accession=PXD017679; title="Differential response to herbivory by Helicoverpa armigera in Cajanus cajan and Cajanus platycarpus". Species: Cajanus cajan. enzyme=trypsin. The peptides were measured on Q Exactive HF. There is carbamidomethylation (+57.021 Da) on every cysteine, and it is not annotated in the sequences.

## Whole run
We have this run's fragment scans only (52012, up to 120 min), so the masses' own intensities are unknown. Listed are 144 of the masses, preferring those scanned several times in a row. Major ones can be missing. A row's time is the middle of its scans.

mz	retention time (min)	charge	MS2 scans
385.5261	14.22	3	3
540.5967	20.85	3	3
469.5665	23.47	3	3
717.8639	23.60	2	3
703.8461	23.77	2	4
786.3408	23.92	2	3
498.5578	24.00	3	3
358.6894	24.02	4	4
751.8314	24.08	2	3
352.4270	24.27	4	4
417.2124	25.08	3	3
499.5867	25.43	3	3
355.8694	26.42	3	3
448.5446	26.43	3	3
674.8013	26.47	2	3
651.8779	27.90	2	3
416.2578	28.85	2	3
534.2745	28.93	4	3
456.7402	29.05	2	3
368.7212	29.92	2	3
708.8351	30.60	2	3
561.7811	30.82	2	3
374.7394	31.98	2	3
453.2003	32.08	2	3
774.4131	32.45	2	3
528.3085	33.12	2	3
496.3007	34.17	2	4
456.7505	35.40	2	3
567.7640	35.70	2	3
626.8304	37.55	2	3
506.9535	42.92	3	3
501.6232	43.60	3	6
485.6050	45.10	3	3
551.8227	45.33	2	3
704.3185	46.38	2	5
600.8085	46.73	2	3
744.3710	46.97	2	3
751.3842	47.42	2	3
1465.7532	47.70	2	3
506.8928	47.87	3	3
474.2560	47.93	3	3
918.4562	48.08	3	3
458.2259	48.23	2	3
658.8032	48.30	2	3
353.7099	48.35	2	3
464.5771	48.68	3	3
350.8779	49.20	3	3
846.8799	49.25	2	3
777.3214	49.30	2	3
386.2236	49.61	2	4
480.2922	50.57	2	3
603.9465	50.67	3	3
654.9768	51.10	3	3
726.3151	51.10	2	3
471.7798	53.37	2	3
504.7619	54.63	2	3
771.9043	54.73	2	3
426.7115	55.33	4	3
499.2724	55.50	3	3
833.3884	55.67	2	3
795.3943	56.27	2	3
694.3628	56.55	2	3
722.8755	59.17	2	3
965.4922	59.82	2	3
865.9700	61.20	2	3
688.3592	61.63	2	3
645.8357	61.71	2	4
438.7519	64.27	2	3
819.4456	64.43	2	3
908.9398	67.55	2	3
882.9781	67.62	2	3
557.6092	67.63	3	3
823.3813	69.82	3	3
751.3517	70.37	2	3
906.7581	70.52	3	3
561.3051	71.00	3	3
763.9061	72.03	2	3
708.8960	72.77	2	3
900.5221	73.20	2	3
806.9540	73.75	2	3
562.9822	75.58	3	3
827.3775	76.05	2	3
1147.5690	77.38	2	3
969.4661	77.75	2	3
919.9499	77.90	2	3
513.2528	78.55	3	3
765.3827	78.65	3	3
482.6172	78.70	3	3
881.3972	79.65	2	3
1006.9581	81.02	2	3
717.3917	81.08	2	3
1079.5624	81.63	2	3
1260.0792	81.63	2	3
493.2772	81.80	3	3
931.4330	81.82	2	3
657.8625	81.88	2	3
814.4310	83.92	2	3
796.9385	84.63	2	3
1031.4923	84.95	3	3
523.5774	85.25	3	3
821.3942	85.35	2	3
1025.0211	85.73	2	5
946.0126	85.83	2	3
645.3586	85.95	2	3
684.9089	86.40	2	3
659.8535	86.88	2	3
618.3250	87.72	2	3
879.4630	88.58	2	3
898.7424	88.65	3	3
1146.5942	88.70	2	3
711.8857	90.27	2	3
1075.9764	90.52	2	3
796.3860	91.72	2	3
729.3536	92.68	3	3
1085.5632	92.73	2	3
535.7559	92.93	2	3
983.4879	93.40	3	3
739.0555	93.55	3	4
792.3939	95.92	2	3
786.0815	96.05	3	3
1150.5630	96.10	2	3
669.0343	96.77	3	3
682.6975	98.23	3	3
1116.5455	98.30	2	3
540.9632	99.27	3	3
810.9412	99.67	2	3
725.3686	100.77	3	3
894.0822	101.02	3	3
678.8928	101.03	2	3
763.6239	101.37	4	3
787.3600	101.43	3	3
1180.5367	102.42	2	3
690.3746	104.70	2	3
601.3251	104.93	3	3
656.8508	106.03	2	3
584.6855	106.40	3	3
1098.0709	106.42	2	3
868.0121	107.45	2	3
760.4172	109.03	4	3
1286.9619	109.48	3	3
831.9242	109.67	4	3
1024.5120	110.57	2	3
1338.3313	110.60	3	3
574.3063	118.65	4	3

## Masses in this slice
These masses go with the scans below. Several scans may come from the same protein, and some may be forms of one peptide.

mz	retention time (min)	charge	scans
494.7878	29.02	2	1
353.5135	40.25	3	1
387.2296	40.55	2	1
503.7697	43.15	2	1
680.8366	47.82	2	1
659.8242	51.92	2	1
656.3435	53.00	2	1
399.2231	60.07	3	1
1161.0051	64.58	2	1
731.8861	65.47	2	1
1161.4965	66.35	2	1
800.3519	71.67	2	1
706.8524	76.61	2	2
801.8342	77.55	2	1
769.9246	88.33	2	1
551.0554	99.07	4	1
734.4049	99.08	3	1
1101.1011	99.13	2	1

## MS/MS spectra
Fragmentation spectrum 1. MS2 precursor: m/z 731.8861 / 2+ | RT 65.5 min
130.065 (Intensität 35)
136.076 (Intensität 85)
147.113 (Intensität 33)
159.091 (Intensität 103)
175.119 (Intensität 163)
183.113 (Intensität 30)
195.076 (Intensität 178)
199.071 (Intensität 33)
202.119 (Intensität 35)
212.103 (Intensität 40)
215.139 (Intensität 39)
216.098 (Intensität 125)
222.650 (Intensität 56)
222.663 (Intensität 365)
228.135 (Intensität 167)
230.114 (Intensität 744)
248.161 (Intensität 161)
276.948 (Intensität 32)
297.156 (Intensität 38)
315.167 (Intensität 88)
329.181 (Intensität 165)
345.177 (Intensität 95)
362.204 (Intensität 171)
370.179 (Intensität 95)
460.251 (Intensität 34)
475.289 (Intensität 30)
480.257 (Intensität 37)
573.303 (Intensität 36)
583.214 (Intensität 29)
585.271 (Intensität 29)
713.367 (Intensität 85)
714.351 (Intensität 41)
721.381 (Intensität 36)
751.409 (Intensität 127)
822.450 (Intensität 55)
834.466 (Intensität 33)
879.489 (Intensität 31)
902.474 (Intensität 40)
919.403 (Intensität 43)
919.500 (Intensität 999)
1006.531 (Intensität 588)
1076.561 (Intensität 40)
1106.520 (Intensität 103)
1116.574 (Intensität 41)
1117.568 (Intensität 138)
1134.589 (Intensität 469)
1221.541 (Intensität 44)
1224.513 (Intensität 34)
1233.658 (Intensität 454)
Best match: TQVQSPAGTLTFGR
Confidence: firm, 99%
Labelled peaks: 175.119 -> y1, 202.119 -> a2, 212.103 -> b2-H2O, 215.139 -> internal-TL, 216.098 -> internal-QS, 228.135 -> internal-QV, 230.114 -> b2, 297.156 -> internal-VQS-H2O, 315.167 -> internal-VQS, 329.181 -> b3, 460.251 -> y9++, 480.257 -> y4, 751.409 -> y7, 822.450 -> y8, 902.474 -> y9-NH3, 919.500 -> y9, 1006.531 -> y10, 1116.574 -> y11-H2O, 1117.568 -> y11-NH3, 1134.589 -> y11, 1233.658 -> y12

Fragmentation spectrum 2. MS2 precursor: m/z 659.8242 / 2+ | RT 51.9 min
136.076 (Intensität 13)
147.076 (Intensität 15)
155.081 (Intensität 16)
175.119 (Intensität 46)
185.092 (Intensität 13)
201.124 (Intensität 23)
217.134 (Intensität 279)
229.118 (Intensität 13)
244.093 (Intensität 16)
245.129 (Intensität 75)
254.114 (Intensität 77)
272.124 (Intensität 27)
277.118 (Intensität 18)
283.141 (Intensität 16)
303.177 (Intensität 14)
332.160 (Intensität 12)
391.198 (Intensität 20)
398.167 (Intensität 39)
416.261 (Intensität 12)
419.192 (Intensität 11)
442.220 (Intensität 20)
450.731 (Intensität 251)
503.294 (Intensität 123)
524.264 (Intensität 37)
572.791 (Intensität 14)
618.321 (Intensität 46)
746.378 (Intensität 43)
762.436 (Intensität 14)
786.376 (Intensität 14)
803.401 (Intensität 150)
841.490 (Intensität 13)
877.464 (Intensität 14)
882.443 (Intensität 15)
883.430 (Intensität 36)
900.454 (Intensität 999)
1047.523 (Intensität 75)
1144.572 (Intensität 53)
Best match: ASPYPGQN(deam)SLQR
Confidence: firm, 99%
Labelled peaks: 136.076 -> immonium Y, 155.081 -> internal-PG, 175.119 -> y1, 185.092 -> internal-SP, 201.124 -> internal-SL, 244.093 -> internal-QN(deam), 283.141 -> internal-PGQ, 303.177 -> y2, 391.198 -> a4, 398.167 -> internal-PGQN(deam), 416.261 -> y3, 419.192 -> b4, 442.220 -> y8-NH3++, 450.731 -> y8++, 503.294 -> y4, 618.321 -> y5, 746.378 -> y6, 786.376 -> y7-NH3, 803.401 -> y7, 882.443 -> y8-H2O, 883.430 -> y8-NH3, 900.454 -> y8

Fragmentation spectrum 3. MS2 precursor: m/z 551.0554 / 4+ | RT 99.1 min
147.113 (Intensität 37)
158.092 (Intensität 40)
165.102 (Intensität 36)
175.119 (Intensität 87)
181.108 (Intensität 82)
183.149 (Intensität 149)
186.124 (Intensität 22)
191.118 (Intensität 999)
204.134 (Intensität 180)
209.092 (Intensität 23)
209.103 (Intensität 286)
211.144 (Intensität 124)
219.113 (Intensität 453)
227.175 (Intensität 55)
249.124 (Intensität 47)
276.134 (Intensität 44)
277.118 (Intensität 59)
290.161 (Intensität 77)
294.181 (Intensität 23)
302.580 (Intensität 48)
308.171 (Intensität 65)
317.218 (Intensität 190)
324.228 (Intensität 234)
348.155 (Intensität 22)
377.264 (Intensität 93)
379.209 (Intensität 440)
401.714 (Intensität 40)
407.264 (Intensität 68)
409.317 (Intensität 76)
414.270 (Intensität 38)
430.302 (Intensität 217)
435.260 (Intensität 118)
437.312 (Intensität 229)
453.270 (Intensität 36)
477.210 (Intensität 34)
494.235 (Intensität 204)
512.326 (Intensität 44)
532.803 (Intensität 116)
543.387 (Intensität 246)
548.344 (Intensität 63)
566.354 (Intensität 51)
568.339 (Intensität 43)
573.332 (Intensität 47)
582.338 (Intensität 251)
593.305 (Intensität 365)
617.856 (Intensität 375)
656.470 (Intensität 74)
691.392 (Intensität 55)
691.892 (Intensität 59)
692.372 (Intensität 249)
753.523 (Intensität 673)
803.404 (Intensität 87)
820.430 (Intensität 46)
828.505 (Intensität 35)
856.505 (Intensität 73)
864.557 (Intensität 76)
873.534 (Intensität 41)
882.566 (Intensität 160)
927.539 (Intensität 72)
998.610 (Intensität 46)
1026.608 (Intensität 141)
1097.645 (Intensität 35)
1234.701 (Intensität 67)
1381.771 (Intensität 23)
Best match: HAVAFVRPVSVAFEVVNGFR
Confidence: good, 90%
Labelled peaks: 158.092 -> y1-NH3, 175.119 -> y1, 181.108 -> a2, 209.103 -> b2, 290.161 -> b3-H2O, 308.171 -> b3, 348.155 -> internal-AFE, 379.209 -> b4, 401.714 -> y7-H2O++, 532.803 -> b10++, 573.332 -> b11-H2O++, 582.338 -> b11++, 617.856 -> b12++, 691.392 -> y6, 803.404 -> y7-NH3, 820.430 -> y7, 1234.701 -> b12, 1381.771 -> b13

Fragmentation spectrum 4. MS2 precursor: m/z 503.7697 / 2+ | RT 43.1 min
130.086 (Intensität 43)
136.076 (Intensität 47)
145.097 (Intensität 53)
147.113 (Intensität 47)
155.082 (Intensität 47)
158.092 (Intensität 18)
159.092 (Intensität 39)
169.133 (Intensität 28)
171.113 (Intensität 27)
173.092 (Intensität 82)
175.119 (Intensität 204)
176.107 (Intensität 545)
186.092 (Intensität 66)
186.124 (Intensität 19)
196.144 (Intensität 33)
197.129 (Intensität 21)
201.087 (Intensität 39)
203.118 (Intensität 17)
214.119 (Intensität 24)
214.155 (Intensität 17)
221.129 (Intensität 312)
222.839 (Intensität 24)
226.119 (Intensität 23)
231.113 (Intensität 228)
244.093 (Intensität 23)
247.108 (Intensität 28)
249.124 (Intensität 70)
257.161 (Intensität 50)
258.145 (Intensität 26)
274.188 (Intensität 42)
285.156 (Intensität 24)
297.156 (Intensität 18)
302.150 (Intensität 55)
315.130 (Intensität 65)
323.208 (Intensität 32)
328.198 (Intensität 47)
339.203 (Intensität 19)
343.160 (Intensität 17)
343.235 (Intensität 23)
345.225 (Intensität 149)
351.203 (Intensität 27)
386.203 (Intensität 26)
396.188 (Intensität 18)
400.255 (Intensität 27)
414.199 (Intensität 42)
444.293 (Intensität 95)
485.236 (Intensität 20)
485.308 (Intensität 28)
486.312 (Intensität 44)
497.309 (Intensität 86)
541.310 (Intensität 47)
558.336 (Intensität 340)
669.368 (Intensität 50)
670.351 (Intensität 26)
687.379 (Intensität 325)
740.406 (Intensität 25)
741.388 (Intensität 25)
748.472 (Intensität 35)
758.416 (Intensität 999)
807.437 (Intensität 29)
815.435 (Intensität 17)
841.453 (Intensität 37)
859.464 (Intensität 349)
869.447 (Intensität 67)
Best match: FTAENVAVR
Confidence: firm, 99%
Labelled peaks: 145.097 -> internal-TA-CO, 155.082 -> internal-TA-H2O, 158.092 -> y1-NH3, 171.113 -> internal-VA, 173.092 -> internal-TA, 175.119 -> y1, 186.124 -> internal-NV-CO, 201.087 -> internal-AE, 214.119 -> internal-NV, 221.129 -> a2, 231.113 -> b2-H2O, 244.093 -> internal-EN, 249.124 -> b2, 257.161 -> y2-NH3, 274.188 -> y2, 285.156 -> internal-NVA, 302.150 -> b3-H2O, 315.130 -> internal-AEN, 328.198 -> y3-NH3, 343.160 -> internal-ENV, 345.225 -> y3, 414.199 -> internal-AENV, 444.293 -> y4, 541.310 -> y5-NH3, 558.336 -> y5, 669.368 -> y6-H2O, 670.351 -> y6-NH3, 687.379 -> y6, 740.406 -> y7-H2O, 741.388 -> y7-NH3, 758.416 -> y7, 841.453 -> y8-H2O, 859.464 -> y8

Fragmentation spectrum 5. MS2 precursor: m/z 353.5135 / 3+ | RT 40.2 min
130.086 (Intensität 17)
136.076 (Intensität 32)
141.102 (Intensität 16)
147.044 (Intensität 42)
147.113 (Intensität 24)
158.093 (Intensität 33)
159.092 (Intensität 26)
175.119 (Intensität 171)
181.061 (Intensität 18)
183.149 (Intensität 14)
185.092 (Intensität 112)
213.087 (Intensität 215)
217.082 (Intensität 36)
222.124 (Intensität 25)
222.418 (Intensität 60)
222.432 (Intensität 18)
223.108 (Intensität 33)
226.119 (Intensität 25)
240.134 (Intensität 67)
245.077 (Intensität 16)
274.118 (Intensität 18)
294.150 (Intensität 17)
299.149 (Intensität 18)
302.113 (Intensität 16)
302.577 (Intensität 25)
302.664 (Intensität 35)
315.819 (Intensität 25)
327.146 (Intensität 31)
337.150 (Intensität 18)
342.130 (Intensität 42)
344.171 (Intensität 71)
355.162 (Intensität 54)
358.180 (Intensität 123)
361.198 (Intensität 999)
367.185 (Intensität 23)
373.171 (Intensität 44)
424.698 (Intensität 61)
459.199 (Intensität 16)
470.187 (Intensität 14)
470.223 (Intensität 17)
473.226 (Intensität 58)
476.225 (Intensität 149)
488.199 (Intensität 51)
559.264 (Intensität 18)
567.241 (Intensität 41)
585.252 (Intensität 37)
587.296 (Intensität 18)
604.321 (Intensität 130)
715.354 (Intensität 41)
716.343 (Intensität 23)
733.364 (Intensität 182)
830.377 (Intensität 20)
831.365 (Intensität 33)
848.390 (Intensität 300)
Best match: LPDEKDWR
Confidence: firm, 99%
Labelled peaks: 158.093 -> y1-NH3, 159.092 -> immonium W, 175.119 -> y1, 183.149 -> a2, 185.092 -> internal-PD-CO, 213.087 -> internal-PD, 217.082 -> internal-DE-CO, 245.077 -> internal-DE, 274.118 -> internal-DW-CO, 294.150 -> y4-NH3++, 302.113 -> internal-DW, 302.664 -> y4++, 315.819 -> y7+++, 342.130 -> internal-PDE, 344.171 -> y2-NH3, 355.162 -> internal-DEK-H2O, 358.180 -> y5-H2O++, 361.198 -> y2, 367.185 -> y5++, 373.171 -> internal-DEK, 424.698 -> y6++, 459.199 -> y3-NH3, 470.223 -> internal-PDEK, 473.226 -> y7++, 476.225 -> y3, 488.199 -> internal-DEKD, 585.252 -> internal-PDEKD, 587.296 -> y4-NH3, 604.321 -> y4, 715.354 -> y5-H2O, 716.343 -> y5-NH3, 733.364 -> y5, 830.377 -> y6-H2O, 831.365 -> y6-NH3, 848.390 -> y6

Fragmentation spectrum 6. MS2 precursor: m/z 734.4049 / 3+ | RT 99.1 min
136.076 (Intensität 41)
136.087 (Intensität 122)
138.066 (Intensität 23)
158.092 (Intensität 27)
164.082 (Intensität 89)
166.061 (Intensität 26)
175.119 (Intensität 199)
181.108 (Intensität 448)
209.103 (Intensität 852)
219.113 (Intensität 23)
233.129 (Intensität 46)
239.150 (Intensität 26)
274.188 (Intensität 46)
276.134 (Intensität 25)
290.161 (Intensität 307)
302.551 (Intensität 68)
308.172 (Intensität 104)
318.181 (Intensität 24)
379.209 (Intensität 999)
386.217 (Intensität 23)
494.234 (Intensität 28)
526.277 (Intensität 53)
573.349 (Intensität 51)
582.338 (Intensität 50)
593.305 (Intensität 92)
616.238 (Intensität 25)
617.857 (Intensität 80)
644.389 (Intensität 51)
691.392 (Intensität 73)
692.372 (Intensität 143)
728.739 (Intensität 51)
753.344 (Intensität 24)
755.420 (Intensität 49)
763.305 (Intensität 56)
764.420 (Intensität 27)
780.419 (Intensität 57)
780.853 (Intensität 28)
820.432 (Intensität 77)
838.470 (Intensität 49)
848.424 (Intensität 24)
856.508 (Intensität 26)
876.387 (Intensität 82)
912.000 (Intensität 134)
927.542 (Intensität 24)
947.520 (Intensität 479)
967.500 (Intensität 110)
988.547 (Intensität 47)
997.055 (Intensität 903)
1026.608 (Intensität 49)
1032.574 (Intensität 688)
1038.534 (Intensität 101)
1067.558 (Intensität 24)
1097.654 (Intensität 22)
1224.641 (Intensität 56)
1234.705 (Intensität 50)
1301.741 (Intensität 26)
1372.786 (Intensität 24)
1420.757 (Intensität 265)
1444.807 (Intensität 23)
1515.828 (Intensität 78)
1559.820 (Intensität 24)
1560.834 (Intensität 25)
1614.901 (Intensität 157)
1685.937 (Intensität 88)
The same neutral mass as scan 3, in a different charge state and at about the same time. Recurring here: that scan's b3, b4, b11++, b12, b12++, y1, y6 and y7.
Best match: HAVAFVRPVSVAFEVVNGFR
Confidence: firm, 99%
Labelled peaks: 158.092 -> y1-NH3, 175.119 -> y1, 181.108 -> a2, 209.103 -> b2, 219.113 -> internal-AF, 290.161 -> b3-H2O, 308.172 -> b3, 318.181 -> internal-VAF, 379.209 -> b4, 526.277 -> b5, 582.338 -> b11++, 617.857 -> b12++, 691.392 -> y6, 764.420 -> b7-NH3, 780.419 -> y14-NH3++, 820.432 -> y7, 838.470 -> y15++, 912.000 -> b17++, 947.520 -> y17++, 967.500 -> y8, 988.547 -> y18-NH3++, 997.055 -> y18++, 1032.574 -> y19++, 1038.534 -> y9, 1224.641 -> y11, 1234.705 -> b12, 1420.757 -> y13, 1559.820 -> y14-NH3, 1560.834 -> y14-NH3 iso1

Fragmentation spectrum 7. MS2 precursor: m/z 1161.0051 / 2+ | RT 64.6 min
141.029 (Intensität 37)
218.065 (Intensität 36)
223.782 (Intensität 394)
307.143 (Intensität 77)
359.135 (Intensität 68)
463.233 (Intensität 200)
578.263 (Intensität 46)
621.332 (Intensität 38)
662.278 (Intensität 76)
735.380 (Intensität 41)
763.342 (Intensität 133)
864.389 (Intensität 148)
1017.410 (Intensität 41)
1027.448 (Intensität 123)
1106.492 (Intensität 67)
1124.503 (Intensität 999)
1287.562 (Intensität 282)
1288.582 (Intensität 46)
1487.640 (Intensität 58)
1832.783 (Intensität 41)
Best match: FNGGIDTEEAYPYTGQDGVCK
Confidence: firm, 99%
Labelled peaks: 307.143 -> y2, 359.135 -> b4-NH3, 463.233 -> y4, 578.263 -> y5, 662.278 -> internal-PYTGQD, 763.342 -> y7, 864.389 -> y8, 1017.410 -> b10-NH3, 1027.448 -> y9, 1106.492 -> y10-H2O, 1124.503 -> y10, 1287.562 -> y11, 1487.640 -> y13, 1832.783 -> y16

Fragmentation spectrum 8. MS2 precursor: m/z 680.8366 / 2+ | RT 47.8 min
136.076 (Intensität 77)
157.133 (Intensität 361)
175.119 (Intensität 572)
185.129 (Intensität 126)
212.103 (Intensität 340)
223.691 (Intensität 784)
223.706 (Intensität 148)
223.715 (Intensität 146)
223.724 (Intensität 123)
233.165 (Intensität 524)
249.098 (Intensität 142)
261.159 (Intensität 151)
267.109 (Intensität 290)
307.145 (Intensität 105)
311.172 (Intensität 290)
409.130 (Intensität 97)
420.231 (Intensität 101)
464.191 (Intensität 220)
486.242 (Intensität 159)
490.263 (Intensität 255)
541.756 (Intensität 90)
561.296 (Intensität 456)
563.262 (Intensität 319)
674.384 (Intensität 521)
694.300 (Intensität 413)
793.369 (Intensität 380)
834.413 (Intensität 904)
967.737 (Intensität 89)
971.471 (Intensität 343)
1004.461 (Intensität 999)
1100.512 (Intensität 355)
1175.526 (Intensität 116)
Best match: FIEHCLATVDR
Confidence: firm, 99%
Labelled peaks: 157.133 -> internal-LA-CO, 175.119 -> y1, 185.129 -> internal-LA, 233.165 -> a2, 249.098 -> internal-EH-H2O, 261.159 -> b2, 267.109 -> internal-EH, 486.242 -> y8++, 490.263 -> y4, 541.756 -> y9-H2O++, 561.296 -> y5, 674.384 -> y6, 834.413 -> y7, 971.471 -> y8, 1100.512 -> y9

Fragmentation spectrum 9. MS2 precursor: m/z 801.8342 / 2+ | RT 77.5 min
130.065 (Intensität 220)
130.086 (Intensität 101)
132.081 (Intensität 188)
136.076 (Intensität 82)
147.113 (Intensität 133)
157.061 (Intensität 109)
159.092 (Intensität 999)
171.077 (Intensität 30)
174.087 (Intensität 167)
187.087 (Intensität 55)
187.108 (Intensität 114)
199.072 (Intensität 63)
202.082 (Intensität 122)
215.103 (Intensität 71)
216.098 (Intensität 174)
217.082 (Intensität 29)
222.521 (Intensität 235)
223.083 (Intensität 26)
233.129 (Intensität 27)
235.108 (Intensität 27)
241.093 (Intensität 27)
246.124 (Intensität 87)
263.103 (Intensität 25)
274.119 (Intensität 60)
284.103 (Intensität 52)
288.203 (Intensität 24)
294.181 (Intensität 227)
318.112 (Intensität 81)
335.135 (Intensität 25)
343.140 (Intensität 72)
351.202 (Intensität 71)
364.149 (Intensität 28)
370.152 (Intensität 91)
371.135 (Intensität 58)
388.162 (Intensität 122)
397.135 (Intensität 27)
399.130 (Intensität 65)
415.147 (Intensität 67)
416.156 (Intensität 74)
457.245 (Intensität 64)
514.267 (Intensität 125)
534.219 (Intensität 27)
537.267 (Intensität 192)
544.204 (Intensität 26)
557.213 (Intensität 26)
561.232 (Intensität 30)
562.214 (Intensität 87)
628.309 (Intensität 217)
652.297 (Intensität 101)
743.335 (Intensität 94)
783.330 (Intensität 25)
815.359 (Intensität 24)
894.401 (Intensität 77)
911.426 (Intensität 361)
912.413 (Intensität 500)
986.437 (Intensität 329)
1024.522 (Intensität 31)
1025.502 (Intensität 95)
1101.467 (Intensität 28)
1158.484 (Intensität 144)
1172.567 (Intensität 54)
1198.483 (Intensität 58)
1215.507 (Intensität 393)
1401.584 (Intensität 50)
Best match: NSWGGDWGDNGYFK
Confidence: firm, 99%
Labelled peaks: 130.086 -> y1-NH3, 136.076 -> immonium Y, 147.113 -> y1, 159.092 -> immonium W, 174.087 -> a2, 202.082 -> b2, 246.124 -> internal-SW-CO, 274.119 -> internal-SW, 294.181 -> y2, 335.135 -> internal-NGY, 370.152 -> b3-H2O, 371.135 -> b3-NH3, 388.162 -> b3, 416.156 -> internal-WGGD, 457.245 -> y3, 514.267 -> y4, 628.309 -> y5, 743.335 -> y6, 783.330 -> y7-NH3, 986.437 -> y8, 1101.467 -> y9, 1158.484 -> y10, 1198.483 -> y11-NH3, 1215.507 -> y11, 1401.584 -> y12

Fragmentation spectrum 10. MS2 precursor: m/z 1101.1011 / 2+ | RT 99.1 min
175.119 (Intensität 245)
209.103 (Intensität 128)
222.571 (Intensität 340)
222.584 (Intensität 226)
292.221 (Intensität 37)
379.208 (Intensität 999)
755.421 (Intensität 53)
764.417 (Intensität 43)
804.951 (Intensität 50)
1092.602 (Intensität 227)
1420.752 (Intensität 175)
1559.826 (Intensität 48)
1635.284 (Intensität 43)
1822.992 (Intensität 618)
The same neutral mass as scan 3, in a different charge state and at about the same time. The peaks in common include scan 3's b2, b4 and y1.
Best match: HAVAFVRPVSVAFEVVNGFR
Confidence: good, 90%
Labelled peaks: 175.119 -> y1, 209.103 -> b2, 379.208 -> b4, 764.417 -> b7-NH3, 1420.752 -> y13, 1559.826 -> y14-NH3, 1822.992 -> b17

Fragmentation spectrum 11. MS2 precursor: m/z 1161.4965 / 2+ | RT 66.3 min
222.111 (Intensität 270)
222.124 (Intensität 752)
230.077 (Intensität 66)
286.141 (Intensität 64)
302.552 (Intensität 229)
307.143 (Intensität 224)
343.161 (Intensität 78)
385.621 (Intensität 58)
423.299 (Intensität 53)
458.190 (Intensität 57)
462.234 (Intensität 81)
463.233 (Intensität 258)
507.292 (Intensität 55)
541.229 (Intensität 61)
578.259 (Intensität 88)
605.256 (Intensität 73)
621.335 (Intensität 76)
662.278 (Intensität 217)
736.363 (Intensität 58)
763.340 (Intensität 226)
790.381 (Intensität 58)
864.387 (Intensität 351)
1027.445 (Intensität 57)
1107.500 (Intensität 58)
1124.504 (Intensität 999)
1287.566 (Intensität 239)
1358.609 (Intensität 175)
Against scan 7, the neutral mass is about 0.98 Da heavier. Shared peaks include that scan's y2, y4, y5, y7, y8, y9, y10 and y11.
Best match: FN(deam)GGIDTEEAYPYTGQDGVCK
Confidence: good, 90%
Labelled peaks: 230.077 -> internal-N(deam)GG, 286.141 -> internal-GID, 307.143 -> y2, 343.161 -> internal-N(deam)GGI, 463.233 -> y4, 578.259 -> y5, 605.256 -> b6, 662.278 -> internal-PYTGQD, 763.340 -> y7, 864.387 -> y8, 1027.445 -> y9, 1124.504 -> y10, 1287.566 -> y11, 1358.609 -> y12

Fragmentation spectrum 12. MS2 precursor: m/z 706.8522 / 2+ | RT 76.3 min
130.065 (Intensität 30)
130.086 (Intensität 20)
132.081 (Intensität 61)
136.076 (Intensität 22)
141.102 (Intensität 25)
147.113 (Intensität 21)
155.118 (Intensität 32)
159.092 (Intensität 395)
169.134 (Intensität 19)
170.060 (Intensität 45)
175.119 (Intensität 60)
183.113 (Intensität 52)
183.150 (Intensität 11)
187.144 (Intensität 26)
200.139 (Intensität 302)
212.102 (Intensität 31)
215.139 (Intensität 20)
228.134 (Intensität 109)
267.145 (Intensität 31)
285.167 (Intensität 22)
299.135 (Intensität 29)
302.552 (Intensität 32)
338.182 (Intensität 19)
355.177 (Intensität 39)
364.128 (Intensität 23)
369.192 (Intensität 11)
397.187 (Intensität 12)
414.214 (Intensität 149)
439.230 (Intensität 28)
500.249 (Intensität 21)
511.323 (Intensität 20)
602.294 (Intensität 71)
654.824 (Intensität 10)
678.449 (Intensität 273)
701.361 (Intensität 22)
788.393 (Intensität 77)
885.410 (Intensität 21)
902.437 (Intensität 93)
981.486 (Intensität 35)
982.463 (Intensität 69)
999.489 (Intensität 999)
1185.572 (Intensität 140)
Best match: NLWPNSVYTYR
Confidence: firm, 99%
Labelled peaks: 136.076 -> immonium Y, 159.092 -> immonium W, 175.119 -> y1, 200.139 -> a2, 212.102 -> internal-PN, 228.134 -> b2, 299.135 -> internal-PNS, 338.182 -> y2, 397.187 -> b3-NH3, 414.214 -> b3, 439.230 -> y3, 500.249 -> y8++, 602.294 -> y4, 701.361 -> y5, 788.393 -> y6, 885.410 -> y7-NH3, 902.437 -> y7, 981.486 -> y8-H2O, 982.463 -> y8-NH3, 999.489 -> y8, 1185.572 -> y9

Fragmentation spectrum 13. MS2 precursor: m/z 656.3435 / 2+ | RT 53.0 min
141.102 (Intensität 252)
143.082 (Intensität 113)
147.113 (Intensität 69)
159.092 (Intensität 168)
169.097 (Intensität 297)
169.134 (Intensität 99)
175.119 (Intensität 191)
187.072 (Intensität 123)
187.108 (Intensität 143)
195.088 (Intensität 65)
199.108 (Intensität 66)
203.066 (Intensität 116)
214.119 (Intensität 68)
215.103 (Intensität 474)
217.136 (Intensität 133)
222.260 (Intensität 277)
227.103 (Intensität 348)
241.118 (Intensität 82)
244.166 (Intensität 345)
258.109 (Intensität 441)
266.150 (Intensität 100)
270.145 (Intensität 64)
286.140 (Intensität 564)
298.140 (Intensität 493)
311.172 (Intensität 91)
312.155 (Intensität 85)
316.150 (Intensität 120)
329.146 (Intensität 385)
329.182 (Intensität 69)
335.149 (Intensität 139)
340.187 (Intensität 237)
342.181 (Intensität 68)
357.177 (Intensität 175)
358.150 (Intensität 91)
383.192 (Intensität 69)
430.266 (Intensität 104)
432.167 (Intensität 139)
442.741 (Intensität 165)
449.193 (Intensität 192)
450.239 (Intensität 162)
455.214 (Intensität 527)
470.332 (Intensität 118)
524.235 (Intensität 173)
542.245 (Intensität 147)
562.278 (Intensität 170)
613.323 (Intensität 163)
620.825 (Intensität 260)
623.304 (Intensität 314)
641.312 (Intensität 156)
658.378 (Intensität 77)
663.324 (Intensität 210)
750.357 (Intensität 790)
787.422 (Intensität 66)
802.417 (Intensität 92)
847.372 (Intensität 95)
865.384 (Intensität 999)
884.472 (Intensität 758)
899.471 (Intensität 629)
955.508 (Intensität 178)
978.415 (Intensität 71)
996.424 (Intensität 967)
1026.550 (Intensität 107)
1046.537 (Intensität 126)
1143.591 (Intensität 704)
Best match: APPFPGQNSLQR
Confidence: good, 90%
Labelled peaks: 141.102 -> a2, 169.097 -> b2, 175.119 -> y1, 266.150 -> b3, 450.239 -> y8++, 620.825 -> y11++, 802.417 -> y7, 899.471 -> y8, 1046.537 -> y9, 1143.591 -> y10
Apparently also in the isolation window: DSIMDSTINCR (2+), giving 203.066 -> b2, 316.150 -> b3, 335.149 -> y2, 449.193 -> y3, 562.278 -> y4, 663.324 -> y5, 750.357 -> y6, 865.384 -> y7, 996.424 -> y8

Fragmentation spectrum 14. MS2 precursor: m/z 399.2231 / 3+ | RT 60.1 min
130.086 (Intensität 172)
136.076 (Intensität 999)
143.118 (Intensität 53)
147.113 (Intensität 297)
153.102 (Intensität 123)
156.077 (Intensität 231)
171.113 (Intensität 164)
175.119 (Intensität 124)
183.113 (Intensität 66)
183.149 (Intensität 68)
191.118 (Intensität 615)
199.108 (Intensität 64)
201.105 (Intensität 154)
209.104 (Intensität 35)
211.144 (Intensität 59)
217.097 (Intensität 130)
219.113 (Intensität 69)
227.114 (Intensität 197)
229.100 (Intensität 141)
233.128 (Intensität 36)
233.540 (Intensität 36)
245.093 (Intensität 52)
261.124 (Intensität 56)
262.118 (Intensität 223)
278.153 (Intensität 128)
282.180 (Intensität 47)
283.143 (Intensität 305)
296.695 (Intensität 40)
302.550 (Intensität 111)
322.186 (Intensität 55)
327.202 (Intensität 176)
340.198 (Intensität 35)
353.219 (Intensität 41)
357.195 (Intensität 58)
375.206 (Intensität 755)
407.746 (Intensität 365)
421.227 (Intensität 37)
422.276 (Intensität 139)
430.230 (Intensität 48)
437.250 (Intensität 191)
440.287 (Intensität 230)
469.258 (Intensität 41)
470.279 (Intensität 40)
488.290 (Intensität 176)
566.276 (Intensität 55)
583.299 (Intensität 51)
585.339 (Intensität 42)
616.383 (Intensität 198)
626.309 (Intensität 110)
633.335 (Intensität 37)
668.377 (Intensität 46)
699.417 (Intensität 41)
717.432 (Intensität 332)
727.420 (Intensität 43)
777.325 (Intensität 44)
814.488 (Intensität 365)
Best match: AFYPTKLPMK
Confidence: firm, 99%
Labelled peaks: 130.086 -> y1-NH3, 136.076 -> immonium Y, 147.113 -> y1, 171.113 -> internal-PT-CO, 183.149 -> internal-LP-CO, 191.118 -> a2, 199.108 -> internal-PT, 201.105 -> internal-PM-CO, 211.144 -> internal-LP, 219.113 -> b2, 229.100 -> internal-PM, 261.124 -> y2-NH3, 278.153 -> y2, 327.202 -> internal-PTK, 357.195 -> y3-H2O, 375.206 -> y3, 407.746 -> y7++, 440.287 -> internal-PTKL, 470.279 -> y4-H2O, 488.290 -> y4, 616.383 -> y5, 668.377 -> internal-PTKLPM, 699.417 -> y6-H2O, 717.432 -> y6, 814.488 -> y7

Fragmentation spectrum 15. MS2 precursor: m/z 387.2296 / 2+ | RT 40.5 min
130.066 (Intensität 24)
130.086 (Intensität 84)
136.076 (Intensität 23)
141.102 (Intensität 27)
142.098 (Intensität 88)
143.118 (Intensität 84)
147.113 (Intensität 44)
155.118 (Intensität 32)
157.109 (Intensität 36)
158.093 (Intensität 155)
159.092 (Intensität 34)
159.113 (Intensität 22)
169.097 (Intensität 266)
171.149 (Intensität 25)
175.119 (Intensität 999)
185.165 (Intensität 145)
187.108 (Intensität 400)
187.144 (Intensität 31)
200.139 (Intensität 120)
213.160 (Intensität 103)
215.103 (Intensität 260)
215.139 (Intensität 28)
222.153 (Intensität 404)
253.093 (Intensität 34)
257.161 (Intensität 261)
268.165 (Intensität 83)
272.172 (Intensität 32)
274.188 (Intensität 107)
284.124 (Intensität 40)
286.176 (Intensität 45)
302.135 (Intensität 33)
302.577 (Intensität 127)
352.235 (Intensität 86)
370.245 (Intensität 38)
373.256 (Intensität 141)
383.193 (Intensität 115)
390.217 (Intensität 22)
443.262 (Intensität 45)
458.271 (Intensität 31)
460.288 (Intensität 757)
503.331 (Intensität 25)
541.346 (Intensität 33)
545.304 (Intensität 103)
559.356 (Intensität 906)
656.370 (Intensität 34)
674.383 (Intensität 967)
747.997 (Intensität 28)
Best match: VDVSVVR
Confidence: firm, 99%
Labelled peaks: 157.109 -> y1-H2O, 158.093 -> y1-NH3, 175.119 -> y1, 187.108 -> a2, 215.103 -> b2, 257.161 -> y2-NH3, 274.188 -> y2, 284.124 -> internal-DVS-H2O, 286.176 -> a3, 302.135 -> internal-DVS, 373.256 -> y3, 383.193 -> b4-H2O, 443.262 -> y4-NH3, 460.288 -> y4, 541.346 -> y5-H2O, 559.356 -> y5, 656.370 -> y6-H2O, 674.383 -> y6

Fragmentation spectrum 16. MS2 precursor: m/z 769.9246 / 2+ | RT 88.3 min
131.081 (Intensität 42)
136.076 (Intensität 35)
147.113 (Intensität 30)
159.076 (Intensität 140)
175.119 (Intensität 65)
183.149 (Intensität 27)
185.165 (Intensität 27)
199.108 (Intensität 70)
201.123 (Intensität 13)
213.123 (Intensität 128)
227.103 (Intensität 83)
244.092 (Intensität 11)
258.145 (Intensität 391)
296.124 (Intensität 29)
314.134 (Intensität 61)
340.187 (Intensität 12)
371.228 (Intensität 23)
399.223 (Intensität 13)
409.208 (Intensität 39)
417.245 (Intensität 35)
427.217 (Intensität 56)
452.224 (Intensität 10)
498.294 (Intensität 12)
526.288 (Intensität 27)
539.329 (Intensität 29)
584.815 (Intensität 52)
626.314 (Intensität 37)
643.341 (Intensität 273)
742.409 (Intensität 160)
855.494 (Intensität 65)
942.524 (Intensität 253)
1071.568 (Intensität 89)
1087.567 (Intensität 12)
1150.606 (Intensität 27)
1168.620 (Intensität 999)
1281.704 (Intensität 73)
Best match: EKLLGSGGFGRVYR
Confidence: fair, 65%
Next best: other [speculative, 35%]
Labelled peaks: 136.076 -> immonium Y, 175.119 -> y1, 258.145 -> b2, 371.228 -> b3, 584.815 -> y11++, 742.409 -> b8, 1150.606 -> y11-H2O, 1168.620 -> y11, 1281.704 -> y12

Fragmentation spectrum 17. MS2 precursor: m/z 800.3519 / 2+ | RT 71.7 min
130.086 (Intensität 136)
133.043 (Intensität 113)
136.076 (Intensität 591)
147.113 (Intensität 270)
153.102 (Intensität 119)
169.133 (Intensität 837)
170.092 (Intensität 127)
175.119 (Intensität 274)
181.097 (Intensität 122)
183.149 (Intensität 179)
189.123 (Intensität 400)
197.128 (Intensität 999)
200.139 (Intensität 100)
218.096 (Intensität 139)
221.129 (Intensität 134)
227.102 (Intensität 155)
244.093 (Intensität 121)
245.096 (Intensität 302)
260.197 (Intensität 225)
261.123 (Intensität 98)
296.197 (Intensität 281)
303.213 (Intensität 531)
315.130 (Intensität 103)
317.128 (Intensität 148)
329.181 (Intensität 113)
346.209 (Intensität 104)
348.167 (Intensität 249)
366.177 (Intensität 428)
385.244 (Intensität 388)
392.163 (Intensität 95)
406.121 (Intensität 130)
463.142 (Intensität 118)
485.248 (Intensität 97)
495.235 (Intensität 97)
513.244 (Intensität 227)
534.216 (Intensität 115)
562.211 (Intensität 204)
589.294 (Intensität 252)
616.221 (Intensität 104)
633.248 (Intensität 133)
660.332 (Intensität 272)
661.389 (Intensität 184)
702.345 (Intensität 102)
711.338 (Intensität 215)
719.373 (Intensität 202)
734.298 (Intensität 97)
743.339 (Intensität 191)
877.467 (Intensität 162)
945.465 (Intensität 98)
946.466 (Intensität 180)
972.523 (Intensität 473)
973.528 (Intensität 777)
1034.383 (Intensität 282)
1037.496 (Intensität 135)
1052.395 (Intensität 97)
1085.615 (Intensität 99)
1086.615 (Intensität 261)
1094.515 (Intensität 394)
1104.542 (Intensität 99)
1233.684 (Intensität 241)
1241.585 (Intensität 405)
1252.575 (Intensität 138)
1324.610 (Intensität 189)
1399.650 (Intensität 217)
Best match: NMCGVATCASYPVVA
Confidence: firm, 99%
Labelled peaks: 133.043 -> immonium C(cam), 136.076 -> immonium Y, 189.123 -> y2, 218.096 -> a2, 385.244 -> y4, 406.121 -> b3, 463.142 -> b4, 534.216 -> a5, 562.211 -> b5, 616.221 -> b6-NH3, 633.248 -> b6, 734.298 -> b7, 1034.383 -> b10-H2O, 1052.395 -> b10
Apparently also in the isolation window: LPM(ox)FGCTDSSQVLK (2+), giving 147.113 -> y1, 260.197 -> y2, 661.389 -> y6, 877.467 -> y8, 1037.496 -> y9, 1094.515 -> y10, 1241.585 -> y11

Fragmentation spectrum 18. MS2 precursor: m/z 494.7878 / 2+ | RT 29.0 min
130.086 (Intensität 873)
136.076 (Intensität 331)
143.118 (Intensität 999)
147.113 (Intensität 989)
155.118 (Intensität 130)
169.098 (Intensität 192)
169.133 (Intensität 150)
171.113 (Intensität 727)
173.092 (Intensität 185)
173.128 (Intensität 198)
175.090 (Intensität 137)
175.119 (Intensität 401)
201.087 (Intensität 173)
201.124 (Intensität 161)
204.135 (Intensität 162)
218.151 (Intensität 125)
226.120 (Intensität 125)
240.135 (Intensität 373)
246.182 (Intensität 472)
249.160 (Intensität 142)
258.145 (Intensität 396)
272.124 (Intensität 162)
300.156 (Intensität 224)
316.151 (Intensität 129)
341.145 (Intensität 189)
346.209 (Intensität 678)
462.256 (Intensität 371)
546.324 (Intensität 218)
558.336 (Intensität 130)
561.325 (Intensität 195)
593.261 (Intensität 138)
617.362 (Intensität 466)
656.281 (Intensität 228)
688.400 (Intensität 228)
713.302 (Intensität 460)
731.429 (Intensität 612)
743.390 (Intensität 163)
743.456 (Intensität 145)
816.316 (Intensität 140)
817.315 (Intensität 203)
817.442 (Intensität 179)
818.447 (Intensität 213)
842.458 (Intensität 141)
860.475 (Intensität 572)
Best match: KEGIVSEVK
Confidence: firm, 99%
Labelled peaks: 130.086 -> y1-NH3, 147.113 -> y1, 240.135 -> b2-H2O, 246.182 -> y2, 258.145 -> b2, 300.156 -> internal-EGI, 316.151 -> internal-VSE, 462.256 -> y4, 561.325 -> y5, 731.429 -> y7, 743.390 -> b7, 842.458 -> b8, 860.475 -> y8

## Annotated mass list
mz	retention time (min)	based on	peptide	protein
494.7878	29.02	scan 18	KEGIVSEVK	Thiol protease aleurain-like (A0A151SSL6)
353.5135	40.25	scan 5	LPDEKDWR	Thiol protease aleurain-like (A0A151SSL6)
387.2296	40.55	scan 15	VDVSVVR	non-specific serine/threonine protein kinase (A0A151TT75)
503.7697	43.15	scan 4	FTAENVAVR	Thiol protease aleurain-like (A0A151SSL6)
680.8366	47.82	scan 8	FIEHCLATVDR	Purple acid phosphatase (A0A151SRK1)
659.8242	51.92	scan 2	ASPYPGQN(deam)SLQR	a variant or close relative of Purple acid phosphatase (A0A151SRK1)
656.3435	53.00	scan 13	APPFPGQNSLQR	a variant or close relative of Purple acid phosphatase (A0A151SRK1)
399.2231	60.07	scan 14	AFYPTKLPMK	non-specific serine/threonine protein kinase (A0A151TT75)
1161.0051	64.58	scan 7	FNGGIDTEEAYPYTGQDGVCK	Thiol protease aleurain-like (A0A151SSL6)
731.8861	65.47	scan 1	TQVQSPAGTLTFGR	Purple acid phosphatase (A0A151SRK1)
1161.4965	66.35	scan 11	FN(deam)GGIDTEEAYPYTGQDGVCK	Thiol protease aleurain-like (A0A151SSL6)
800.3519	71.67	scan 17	NMCGVATCASYPVVA	Thiol protease aleurain-like (A0A151SSL6)
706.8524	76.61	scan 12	NLWPNSVYTYR	Purple acid phosphatase (A0A151SRK1)
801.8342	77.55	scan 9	NSWGGDWGDNGYFK	Thiol protease aleurain-like (A0A151SSL6)
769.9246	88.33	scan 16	EKLLGSGGFGRVYR (uncertain)	non-specific serine/threonine protein kinase (A0A151TT75), if the peptide is right
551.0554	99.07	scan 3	HAVAFVRPVSVAFEVVNGFR	Thiol protease aleurain-like (A0A151SSL6)
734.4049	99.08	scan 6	HAVAFVRPVSVAFEVVNGFR	Thiol protease aleurain-like (A0A151SSL6)
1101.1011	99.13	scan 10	HAVAFVRPVSVAFEVVNGFR	Thiol protease aleurain-like (A0A151SSL6)

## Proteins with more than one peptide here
- Scans 1, 2, 8, 12 and 13: 5 peptides of Purple acid phosphatase (KK1_003677, A0A151SRK1) or of its close relatives.
- Scans 3, 4, 5, 6, 7, 9, 10, 11, 17 and 18: 7 peptides of Thiol protease aleurain-like (KK1_004115, A0A151SSL6). These scans cover residues 134-150, 212-241, 258-277, 318-331 and 337-351 of its 351 residues.
- Scans 14 and 15: 2 peptides of non-specific serine/threonine protein kinase (KK1_009437, A0A151TT75). These scans cover residues 41-47 and 60-69 of its 650 residues. Scan 16 may belong here too.